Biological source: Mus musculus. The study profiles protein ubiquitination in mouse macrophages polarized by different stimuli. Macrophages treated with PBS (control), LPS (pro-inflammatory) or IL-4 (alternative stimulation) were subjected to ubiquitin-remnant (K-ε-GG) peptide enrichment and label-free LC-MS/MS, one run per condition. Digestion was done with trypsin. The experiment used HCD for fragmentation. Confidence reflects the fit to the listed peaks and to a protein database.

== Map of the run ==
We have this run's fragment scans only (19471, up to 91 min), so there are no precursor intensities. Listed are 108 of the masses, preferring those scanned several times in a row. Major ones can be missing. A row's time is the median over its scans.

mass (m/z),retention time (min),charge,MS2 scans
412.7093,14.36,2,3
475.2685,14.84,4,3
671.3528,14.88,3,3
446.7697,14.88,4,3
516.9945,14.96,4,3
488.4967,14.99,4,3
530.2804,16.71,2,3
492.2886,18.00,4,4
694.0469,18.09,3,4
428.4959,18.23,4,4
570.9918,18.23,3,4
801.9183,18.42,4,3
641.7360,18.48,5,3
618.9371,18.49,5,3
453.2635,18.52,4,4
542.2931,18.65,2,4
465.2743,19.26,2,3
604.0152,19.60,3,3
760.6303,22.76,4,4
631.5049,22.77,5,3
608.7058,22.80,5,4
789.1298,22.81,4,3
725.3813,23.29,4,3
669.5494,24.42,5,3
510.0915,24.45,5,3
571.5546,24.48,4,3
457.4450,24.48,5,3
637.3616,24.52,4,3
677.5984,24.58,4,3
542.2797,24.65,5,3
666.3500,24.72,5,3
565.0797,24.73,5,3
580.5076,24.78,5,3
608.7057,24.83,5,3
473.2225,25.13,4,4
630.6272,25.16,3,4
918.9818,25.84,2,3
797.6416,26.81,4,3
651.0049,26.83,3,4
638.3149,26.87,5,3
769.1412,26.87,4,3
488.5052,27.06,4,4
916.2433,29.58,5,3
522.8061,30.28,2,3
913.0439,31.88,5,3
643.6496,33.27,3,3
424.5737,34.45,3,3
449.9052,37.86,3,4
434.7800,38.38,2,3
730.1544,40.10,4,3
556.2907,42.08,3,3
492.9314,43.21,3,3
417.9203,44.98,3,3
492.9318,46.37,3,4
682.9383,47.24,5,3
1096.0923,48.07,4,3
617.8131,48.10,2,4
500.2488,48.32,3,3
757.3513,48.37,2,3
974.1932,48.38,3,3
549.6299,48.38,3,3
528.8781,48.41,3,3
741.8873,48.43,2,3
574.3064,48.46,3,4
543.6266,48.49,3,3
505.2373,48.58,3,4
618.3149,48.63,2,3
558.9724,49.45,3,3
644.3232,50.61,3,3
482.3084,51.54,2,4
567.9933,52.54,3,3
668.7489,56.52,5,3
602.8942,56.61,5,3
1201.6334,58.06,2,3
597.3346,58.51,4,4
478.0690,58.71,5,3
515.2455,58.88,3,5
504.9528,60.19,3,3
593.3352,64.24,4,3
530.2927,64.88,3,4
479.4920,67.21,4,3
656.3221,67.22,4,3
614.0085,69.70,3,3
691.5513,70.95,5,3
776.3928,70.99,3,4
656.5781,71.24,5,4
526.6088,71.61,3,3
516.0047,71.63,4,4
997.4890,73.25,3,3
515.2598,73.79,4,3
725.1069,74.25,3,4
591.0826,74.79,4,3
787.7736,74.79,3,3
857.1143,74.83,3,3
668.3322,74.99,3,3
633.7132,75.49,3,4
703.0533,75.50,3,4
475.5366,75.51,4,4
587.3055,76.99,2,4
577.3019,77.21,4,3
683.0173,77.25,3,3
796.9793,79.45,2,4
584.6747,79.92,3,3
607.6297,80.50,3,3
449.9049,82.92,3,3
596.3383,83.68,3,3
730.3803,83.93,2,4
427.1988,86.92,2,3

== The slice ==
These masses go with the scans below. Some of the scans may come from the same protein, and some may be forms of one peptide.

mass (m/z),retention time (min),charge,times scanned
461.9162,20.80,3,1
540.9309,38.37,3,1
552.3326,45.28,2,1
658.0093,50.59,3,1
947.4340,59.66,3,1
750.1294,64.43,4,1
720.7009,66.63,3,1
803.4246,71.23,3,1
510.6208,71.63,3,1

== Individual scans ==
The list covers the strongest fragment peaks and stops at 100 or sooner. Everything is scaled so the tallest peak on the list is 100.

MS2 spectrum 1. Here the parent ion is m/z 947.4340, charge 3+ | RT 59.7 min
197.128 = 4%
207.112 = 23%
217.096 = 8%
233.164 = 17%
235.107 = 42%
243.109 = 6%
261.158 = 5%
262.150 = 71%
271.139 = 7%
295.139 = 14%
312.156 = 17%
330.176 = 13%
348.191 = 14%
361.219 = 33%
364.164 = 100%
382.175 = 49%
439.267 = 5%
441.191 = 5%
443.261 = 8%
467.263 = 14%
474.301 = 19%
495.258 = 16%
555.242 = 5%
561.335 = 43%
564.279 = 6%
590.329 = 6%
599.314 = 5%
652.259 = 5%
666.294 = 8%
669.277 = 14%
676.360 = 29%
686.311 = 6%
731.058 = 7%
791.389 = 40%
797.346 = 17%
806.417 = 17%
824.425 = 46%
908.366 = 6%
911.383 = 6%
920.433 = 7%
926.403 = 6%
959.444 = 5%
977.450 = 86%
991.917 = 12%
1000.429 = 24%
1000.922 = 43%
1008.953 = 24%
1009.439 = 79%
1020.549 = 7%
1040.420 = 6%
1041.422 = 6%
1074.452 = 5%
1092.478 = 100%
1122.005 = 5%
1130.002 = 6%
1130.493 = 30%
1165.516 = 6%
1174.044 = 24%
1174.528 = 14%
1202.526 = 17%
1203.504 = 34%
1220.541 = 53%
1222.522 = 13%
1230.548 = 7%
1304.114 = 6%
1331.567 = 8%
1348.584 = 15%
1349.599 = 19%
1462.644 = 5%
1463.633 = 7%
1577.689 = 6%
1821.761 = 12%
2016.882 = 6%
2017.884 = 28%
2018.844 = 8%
Likeliest peptide: FSFLSK[GG]PVDENNQQDGEDDSLVSR [0.99]
Protein: Nuclear pore complex protein Nup98-Nup96 (Nup98, Q6PFD9)
Labelled peaks:
262.15: y(2) +SR
361.22: y(3) +V
474.30: y(4) +L
561.34: y(5) +S
676.36: y(6) +D
791.39: y(7) +D
920.43: y(8) +E
977.45: y(9) +G
1092.48: y(10) +D
1220.54: y(11) +Q
1348.58: y(12) +Q
1462.64: y(13) +N
2016.88: y(18)
1008.95: y(18)++
1130.00: y(19)++ +K[GG]
235.11: b(2) +FS
382.18: b(3) +F
495.26: b(4) +L
824.43: b(6) +SK[GG]
1020.55: b(8) +PV
330.18: y(6)-NH3++
959.44: y(9)-H2O
1074.45: y(10)-H2O
1202.53: y(11)-H2O
1203.50: y(11)-NH3
1331.57: y(12)-NH3
666.29: y(12)-NH3++
1000.43: y(18)-NH3++
217.10: b(2)-H2O
364.16: b(3)-H2O
564.28: b(5)-H2O
806.42: b(6)-H2O
207.11: a(2)
467.26: a(4)
197.13: PV internal
233.16: FL-CO internal
243.11: NQ internal
261.16: FL internal
312.16: PVD internal
348.19: SFL internal
439.27: K[GG]PV internal
443.26: LSK[GG] internal
555.24: PVDEN internal
590.33: FLSK[GG] internal
1000.92: y(18)-NH3++ 13C
1349.60: y(12) 13C

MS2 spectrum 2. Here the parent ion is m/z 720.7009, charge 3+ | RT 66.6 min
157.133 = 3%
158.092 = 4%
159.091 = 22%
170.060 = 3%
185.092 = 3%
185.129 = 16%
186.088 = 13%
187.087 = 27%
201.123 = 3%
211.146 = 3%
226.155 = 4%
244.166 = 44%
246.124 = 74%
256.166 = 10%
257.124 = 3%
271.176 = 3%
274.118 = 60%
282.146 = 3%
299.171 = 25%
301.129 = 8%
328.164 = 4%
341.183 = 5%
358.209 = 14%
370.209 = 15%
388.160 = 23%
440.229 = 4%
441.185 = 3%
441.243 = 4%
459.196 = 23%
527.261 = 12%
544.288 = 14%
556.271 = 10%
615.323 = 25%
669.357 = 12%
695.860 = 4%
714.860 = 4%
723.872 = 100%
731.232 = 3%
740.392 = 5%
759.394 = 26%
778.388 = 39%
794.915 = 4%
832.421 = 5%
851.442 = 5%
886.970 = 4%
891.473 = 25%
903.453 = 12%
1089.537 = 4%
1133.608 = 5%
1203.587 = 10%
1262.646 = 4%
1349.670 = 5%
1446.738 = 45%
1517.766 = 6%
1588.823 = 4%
Likeliest peptide: SWNALAAPSEK[GG]LYAWNPK [0.99]
Protein: Cytoplasmic aconitate hydratase (Aco1, P28271)
Labelled peaks:
244.17: y(2) +PK
358.21: y(3) +N
544.29: y(4) +W
615.32: y(5) +A
778.39: y(6) +Y
891.47: y(7) +L
1133.61: y(8) +K[GG]
1262.65: y(9) +E
1349.67: y(10) +S
1446.74: y(11) +P
723.87: y(11)++
1517.77: y(12) +A
759.39: y(12)++
1588.82: y(13) +A
794.92: y(13)++
851.44: y(14)++ +L
886.97: y(15)++ +A
274.12: b(2) +SW
388.16: b(3) +N
459.20: b(4) +A
226.16: y(2)-H2O
341.18: y(3)-NH3
527.26: y(4)-NH3
714.86: y(11)-H2O++
441.19: b(4)-H2O
246.12: a(2)
157.13: AL-CO internal
158.09: NA-CO internal
185.09: PS internal
185.13: AL internal
186.09: NA internal
256.17: ALA internal
299.17: NAL internal
301.13: WN internal
370.21: NALA internal
556.27: PSEK[GG] internal
669.36: PSEK[GG]L internal
832.42: PSEK[GG]LY internal
159.09: imm W

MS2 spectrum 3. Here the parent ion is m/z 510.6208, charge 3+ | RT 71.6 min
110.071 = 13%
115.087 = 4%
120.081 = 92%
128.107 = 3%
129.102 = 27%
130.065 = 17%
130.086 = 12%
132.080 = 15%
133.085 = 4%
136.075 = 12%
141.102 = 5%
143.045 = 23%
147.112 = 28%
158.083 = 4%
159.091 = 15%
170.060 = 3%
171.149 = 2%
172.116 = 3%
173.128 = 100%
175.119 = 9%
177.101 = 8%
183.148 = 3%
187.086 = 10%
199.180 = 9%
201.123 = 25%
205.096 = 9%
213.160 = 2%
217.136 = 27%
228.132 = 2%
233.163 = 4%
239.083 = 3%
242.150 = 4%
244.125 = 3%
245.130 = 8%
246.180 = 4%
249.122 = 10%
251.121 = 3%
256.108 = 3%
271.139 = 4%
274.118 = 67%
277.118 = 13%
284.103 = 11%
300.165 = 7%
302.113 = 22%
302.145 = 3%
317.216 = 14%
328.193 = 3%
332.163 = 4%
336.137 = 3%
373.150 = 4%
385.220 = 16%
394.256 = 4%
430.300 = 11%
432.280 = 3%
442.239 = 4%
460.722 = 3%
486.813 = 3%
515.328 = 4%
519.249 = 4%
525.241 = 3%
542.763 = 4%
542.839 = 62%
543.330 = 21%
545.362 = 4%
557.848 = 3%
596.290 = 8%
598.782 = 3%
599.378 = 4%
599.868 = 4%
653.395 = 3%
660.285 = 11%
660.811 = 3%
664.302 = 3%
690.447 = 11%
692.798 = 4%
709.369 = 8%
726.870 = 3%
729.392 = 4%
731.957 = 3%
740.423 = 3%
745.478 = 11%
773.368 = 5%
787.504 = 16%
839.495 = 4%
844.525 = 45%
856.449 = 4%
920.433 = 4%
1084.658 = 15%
Likeliest peptide: DWAAK[GG]GPFLLGIK [0.95]
Protein: Cytoplasmic aconitate hydratase (Aco1, P28271)
Labelled peaks:
147.11: y(1) +K
317.22: y(3) +GI
430.30: y(4) +L
690.45: y(6) +FL
787.50: y(7) +P
394.26: y(7)++
844.53: y(8) +G
302.11: b(2) +DW
373.15: b(3) +A
129.10: y(1)-H2O
130.09: y(1)-NH3
284.10: b(2)-H2O
274.12: a(2)
385.22: AAK[GG] internal
442.24: AAK[GG]G internal
120.08: imm F
159.09: imm W

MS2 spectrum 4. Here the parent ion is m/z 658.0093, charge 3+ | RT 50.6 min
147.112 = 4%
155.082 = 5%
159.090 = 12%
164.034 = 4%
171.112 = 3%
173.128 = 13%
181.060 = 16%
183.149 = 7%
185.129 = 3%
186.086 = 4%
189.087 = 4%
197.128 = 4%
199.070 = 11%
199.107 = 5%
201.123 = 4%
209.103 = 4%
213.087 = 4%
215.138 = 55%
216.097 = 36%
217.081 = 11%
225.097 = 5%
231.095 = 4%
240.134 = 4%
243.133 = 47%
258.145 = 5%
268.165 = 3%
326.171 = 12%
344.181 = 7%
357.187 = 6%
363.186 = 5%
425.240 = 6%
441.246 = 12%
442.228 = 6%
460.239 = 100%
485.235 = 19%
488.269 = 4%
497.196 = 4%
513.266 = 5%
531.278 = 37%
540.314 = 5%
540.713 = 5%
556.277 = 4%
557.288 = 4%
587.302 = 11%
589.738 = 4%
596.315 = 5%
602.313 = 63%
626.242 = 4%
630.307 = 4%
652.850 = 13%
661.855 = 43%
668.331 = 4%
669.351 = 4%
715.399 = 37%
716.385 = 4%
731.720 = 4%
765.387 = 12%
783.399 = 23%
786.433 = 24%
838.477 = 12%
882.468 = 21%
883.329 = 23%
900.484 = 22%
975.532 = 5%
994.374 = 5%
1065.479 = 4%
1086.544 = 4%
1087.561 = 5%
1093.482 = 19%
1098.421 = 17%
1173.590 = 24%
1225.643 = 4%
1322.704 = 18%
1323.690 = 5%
Likeliest peptide: IETVNK[GG]SWNALAAPSEK [0.99]
Protein: Cytoplasmic aconitate hydratase (Aco1, P28271)
Labelled peaks:
147.11: y(1) +K
363.19: y(3) +SE
460.24: y(4) +P
531.28: y(5) +A
602.31: y(6) +A
715.40: y(7) +L
786.43: y(8) +A
900.48: y(9) +N
1086.54: y(10) +W
1173.59: y(11) +S
587.30: y(11)++
765.39: y(13)++ +NK[GG]
243.13: b(2) +IE
344.18: b(3) +T
557.29: b(5) +VN
258.15: y(2)-H2O
442.23: y(4)-H2O
513.27: y(5)-H2O
882.47: y(9)-H2O
326.17: b(3)-H2O
425.24: b(4)-H2O
215.14: a(2)
173.13: TV-CO internal
185.13: AL internal
186.09: NA internal
189.09: SE-CO internal
199.07: SE-H2O internal
201.12: TV internal
213.09: ET-H2O internal
217.08: SE internal
231.10: ET internal
240.13: AAP internal
357.19: NK[GG] internal
159.09: imm W

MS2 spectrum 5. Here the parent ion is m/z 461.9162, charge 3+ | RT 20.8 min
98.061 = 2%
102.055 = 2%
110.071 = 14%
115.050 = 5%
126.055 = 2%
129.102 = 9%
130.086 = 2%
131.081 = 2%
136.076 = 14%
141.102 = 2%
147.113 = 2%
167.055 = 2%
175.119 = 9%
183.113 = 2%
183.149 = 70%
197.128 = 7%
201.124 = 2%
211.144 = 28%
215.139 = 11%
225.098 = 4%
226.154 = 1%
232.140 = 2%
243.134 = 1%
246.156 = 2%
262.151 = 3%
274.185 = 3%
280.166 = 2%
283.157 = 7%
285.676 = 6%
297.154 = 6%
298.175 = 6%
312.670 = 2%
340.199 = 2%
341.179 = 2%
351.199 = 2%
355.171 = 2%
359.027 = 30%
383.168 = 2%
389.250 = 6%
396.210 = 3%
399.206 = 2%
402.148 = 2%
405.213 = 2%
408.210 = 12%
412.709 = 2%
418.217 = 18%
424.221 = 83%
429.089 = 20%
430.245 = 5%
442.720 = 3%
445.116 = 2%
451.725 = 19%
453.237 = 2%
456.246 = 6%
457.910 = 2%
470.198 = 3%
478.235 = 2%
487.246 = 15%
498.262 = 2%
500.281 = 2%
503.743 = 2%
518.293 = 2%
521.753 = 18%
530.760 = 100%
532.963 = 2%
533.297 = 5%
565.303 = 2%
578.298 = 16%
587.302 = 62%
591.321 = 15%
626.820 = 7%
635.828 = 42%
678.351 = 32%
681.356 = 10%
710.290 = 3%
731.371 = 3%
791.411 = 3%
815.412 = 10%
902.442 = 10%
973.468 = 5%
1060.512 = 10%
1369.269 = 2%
Likeliest peptide: LPISASHSSK[GG]SR [0.99]
Protein: Nuclear pore complex protein Nup98-Nup96 (Nup98, Q6PFD9)
Labelled peaks:
175.12: y(1) +R
262.15: y(2) +S
591.32: y(4) +SK[GG]
678.35: y(5) +S
815.41: y(6) +H
408.21: y(6)++
902.44: y(7) +S
451.73: y(7)++
487.25: y(8)++ +A
1060.51: y(9) +S
530.76: y(9)++
587.30: y(10)++ +I
635.83: y(11)++ +P
424.22: y(11)+++
211.14: b(2) +LP
399.21: y(6)-H2O++
442.72: y(7)-H2O++
478.24: y(8)-H2O++
521.75: y(9)-H2O++
578.30: y(10)-H2O++
626.82: y(11)-H2O++
183.15: a(2)
183.11: IS-H2O internal
201.12: IS internal
225.10: SH internal
280.17: PIS-H2O internal
298.18: PIS internal
383.17: SASH internal
456.25: PISAS internal
110.07: imm H

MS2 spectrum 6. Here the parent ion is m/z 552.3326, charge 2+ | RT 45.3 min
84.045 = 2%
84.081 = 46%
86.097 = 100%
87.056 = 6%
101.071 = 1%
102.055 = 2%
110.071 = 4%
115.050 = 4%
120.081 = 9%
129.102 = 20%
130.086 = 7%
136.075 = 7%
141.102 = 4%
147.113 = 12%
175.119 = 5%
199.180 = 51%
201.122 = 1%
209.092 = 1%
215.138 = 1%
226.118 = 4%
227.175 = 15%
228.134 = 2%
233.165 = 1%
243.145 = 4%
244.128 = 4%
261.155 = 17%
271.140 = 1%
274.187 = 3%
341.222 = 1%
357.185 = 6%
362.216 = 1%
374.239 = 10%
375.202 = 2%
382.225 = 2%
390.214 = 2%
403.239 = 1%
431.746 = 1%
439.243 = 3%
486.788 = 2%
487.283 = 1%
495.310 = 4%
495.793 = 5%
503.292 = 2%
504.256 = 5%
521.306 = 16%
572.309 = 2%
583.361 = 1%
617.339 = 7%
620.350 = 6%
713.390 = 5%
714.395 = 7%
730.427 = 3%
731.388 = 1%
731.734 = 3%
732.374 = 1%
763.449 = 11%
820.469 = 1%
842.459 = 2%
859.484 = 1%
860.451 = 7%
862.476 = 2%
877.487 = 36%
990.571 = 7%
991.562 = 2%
Likeliest peptide: LLNK[GG]FLNK [0.99]
Protein: Cytoplasmic aconitate hydratase (Aco1, P28271)
Labelled peaks:
147.11: y(1) +K
261.16: y(2) +N
374.24: y(3) +L
521.31: y(4) +F
763.45: y(5) +K[GG]
382.23: y(5)++
877.49: y(6) +N
439.24: y(6)++
990.57: y(7) +L
495.79: y(7)++
227.18: b(2) +LL
341.22: b(3) +N
583.36: b(4) +K[GG]
730.43: b(5) +F
129.10: y(1)-H2O
130.09: y(1)-NH3
243.15: y(2)-H2O
244.13: y(2)-NH3
860.45: y(6)-NH3
487.28: y(7)-NH3++
713.39: b(5)-NH3
199.18: a(2)
228.13: LN internal
357.19: NK[GG] internal
362.22: K[GG]F-CO internal
375.20: FLN internal
390.21: K[GG]F internal
504.26: NK[GG]F internal
617.34: LNK[GG]F internal
84.08: imm K-NH3
86.10: imm L/I
87.06: imm N
120.08: imm F

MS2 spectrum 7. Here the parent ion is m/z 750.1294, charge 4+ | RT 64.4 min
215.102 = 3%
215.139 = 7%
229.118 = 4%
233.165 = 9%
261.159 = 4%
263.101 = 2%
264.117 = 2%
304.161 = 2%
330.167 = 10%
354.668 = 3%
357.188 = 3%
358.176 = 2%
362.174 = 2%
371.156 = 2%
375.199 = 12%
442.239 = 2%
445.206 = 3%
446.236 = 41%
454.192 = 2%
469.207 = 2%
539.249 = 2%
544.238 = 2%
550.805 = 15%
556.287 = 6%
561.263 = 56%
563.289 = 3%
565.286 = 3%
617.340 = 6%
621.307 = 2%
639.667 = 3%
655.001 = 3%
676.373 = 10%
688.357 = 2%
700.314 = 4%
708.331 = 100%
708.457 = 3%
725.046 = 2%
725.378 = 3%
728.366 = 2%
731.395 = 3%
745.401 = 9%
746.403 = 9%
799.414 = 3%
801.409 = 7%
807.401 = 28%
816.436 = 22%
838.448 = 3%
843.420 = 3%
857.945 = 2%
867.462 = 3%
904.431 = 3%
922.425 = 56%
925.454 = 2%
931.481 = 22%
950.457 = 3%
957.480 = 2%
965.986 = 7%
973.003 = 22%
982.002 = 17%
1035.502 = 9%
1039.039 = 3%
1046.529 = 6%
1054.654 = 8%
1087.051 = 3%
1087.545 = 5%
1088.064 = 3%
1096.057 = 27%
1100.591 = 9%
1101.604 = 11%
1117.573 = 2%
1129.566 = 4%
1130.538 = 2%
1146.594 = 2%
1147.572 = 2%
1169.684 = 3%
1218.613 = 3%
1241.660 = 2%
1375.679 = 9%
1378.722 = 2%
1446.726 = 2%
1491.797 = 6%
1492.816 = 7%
Likeliest peptide: FLNK[GG]QAPQTVHLPSGETLDVFDAAER [0.99]
Protein: Cytoplasmic aconitate hydratase (Aco1, P28271)
Labelled peaks:
304.16: y(2) +ER
446.24: y(4) +AA
561.26: y(5) +D
708.33: y(6) +F
354.67: y(6)++
807.40: y(7) +V
922.43: y(8) +D
1035.50: y(9) +L
261.16: b(2) +FL
375.20: b(3) +N
617.34: b(4) +K[GG]
745.40: b(5) +Q
816.44: b(6) +A
1241.66: b(10)
1378.72: b(11) +H
1491.80: b(12) +L
746.40: b(12)++
838.45: b(14)++ +PS
931.48: b(16)++ +GE
982.00: b(17)++ +T
655.00: b(17)+++
1096.06: b(19)++ +LD
544.24: y(5)-NH3
357.19: b(3)-H2O
358.18: b(3)-NH3
728.37: b(5)-NH3
799.41: b(6)-NH3
563.29: b(9)-NH3++
857.95: b(15)-H2O++
973.00: b(17)-H2O++
1087.05: b(19)-H2O++
1087.55: b(19)-NH3++
233.17: a(2)
215.10: DV internal
215.14: TL internal
229.12: LD internal
263.10: FD internal
330.17: TLD internal
371.16: PSGE internal
442.24: K[GG]QA internal
676.37: PQTVHL internal

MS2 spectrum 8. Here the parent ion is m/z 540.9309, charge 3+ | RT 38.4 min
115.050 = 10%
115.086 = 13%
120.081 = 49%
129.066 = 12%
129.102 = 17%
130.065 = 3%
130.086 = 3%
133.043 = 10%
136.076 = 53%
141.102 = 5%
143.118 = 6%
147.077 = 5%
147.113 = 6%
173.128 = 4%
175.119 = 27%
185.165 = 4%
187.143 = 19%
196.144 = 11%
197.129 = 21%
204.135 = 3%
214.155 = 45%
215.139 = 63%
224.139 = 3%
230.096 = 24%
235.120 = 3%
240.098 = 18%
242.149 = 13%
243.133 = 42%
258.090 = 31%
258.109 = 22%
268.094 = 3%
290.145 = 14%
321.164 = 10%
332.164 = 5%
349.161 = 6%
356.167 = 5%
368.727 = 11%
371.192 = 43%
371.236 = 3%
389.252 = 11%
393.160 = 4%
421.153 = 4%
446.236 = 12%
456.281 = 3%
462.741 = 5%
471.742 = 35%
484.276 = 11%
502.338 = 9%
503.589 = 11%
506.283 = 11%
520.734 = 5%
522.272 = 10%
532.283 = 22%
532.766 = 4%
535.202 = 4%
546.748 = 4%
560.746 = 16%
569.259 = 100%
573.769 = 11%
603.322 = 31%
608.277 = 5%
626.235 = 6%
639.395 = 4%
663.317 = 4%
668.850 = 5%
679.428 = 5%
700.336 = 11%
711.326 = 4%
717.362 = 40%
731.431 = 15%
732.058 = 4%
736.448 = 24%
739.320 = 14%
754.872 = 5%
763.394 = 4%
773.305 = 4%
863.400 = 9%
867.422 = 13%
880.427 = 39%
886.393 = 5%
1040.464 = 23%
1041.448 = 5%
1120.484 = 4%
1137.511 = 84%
Likeliest peptide: IEQIPC[Carbamidomethyl]YNAK[GG]DR [0.99]
Protein: Nuclear pore complex protein Nup98-Nup96 (Nup98, Q6PFD9)
Labelled peaks:
175.12: y(1) +R
290.15: y(2) +D
532.28: y(3) +K[GG]
603.32: y(4) +A
717.36: y(5) +N
880.43: y(6) +Y
1040.46: y(7) +C[Carbamidomethyl]
520.73: y(7)++
1137.51: y(8) +P
569.26: y(8)++
243.13: b(2) +IE
371.19: b(3) +Q
484.28: b(4) +I
700.34: y(5)-NH3
863.40: y(6)-NH3
1120.48: y(8)-NH3
560.75: y(8)-NH3++
215.14: a(2)
456.28: a(4)
214.16: QI-CO internal
230.10: PC[Carbamidomethyl]-CO internal
240.10: EQ-H2O internal
242.15: QI internal
258.09: PC[Carbamidomethyl] internal
258.11: EQ internal
421.15: PC[Carbamidomethyl]Y internal
133.04: imm C(cam)
136.08: imm Y

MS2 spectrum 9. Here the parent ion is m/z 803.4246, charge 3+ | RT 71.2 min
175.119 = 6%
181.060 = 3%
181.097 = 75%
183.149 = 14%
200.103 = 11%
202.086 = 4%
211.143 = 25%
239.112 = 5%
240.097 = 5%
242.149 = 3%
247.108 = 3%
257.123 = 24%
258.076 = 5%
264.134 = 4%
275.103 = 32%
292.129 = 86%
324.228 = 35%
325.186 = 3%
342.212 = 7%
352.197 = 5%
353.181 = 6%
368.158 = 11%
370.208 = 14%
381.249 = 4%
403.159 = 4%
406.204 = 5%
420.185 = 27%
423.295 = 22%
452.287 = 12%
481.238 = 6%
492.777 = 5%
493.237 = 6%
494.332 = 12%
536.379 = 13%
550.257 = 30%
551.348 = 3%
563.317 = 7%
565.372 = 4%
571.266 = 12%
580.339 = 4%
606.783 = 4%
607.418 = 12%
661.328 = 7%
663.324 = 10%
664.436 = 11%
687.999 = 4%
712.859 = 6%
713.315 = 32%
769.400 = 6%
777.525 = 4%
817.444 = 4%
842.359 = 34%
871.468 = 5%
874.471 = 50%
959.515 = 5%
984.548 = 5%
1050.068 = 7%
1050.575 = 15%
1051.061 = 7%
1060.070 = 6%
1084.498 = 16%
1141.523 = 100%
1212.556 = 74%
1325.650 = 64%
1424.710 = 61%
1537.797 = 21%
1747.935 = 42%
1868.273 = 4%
Likeliest peptide: YQQAGLPLIVLAGK[GG]EYGSGSSR [0.99]
Protein: Cytoplasmic aconitate hydratase (Aco1, P28271)
Labelled peaks:
175.12: y(1) +R
406.20: y(4) +GSS
493.24: y(5) +S
550.26: y(6) +G
713.32: y(7) +Y
842.36: y(8) +E
1084.50: y(9) +K[GG]
1141.52: y(10) +G
571.27: y(10)++
1212.56: y(11) +A
606.78: y(11)++
1325.65: y(12) +L
663.32: y(12)++
1424.71: y(13) +V
712.86: y(13)++
1537.80: y(14) +I
769.40: y(14)++
1747.94: y(16) +PL
874.47: y(16)++
959.52: y(18)++ +GL
292.13: b(2) +YQ
420.19: b(3) +Q
661.33: b(6) +AGL
871.47: b(8) +PL
984.55: b(9) +I
1050.07: y(20)-H2O++
275.10: b(2)-NH3
403.16: b(3)-NH3
264.13: a(2)
183.15: LP-CO internal
200.10: QA internal
211.14: LP internal
242.15: AGL internal
257.12: QQ internal
324.23: LPL internal
370.21: QAGL internal
381.25: GLPL internal
423.30: PLIV internal
536.38: PLIVL internal
607.42: PLIVLA internal
1050.58: y(20)-H2O++ 13C

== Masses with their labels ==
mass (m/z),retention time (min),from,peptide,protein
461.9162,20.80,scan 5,LPISASHSSK[GG]SR,Nup98
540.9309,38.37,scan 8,IEQIPC[Carbamidomethyl]YNAK[GG]DR,Nup98
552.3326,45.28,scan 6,LLNK[GG]FLNK,Aco1
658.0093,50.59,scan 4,IETVNK[GG]SWNALAAPSEK,Aco1
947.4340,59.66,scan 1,FSFLSK[GG]PVDENNQQDGEDDSLVSR,Nup98
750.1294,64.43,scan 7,FLNK[GG]QAPQTVHLPSGETLDVFDAAER,Aco1
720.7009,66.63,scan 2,SWNALAAPSEK[GG]LYAWNPK,Aco1
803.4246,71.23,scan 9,YQQAGLPLIVLAGK[GG]EYGSGSSR,Aco1
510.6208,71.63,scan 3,DWAAK[GG]GPFLLGIK,Aco1

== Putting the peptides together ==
- Scans 1, 5 and 8: 3 peptides of Nuclear pore complex protein Nup98-Nup96 (Nup98, Q6PFD9). These scans cover residues 634-657, 1030-1041 and 1729-1740 of its 1816 residues.
- Scans 2, 3, 4, 6, 7 and 9: 6 peptides of Cytoplasmic aconitate hydratase (Aco1, P28271). These scans cover residues 616-639 and 729-793 of its 889 residues.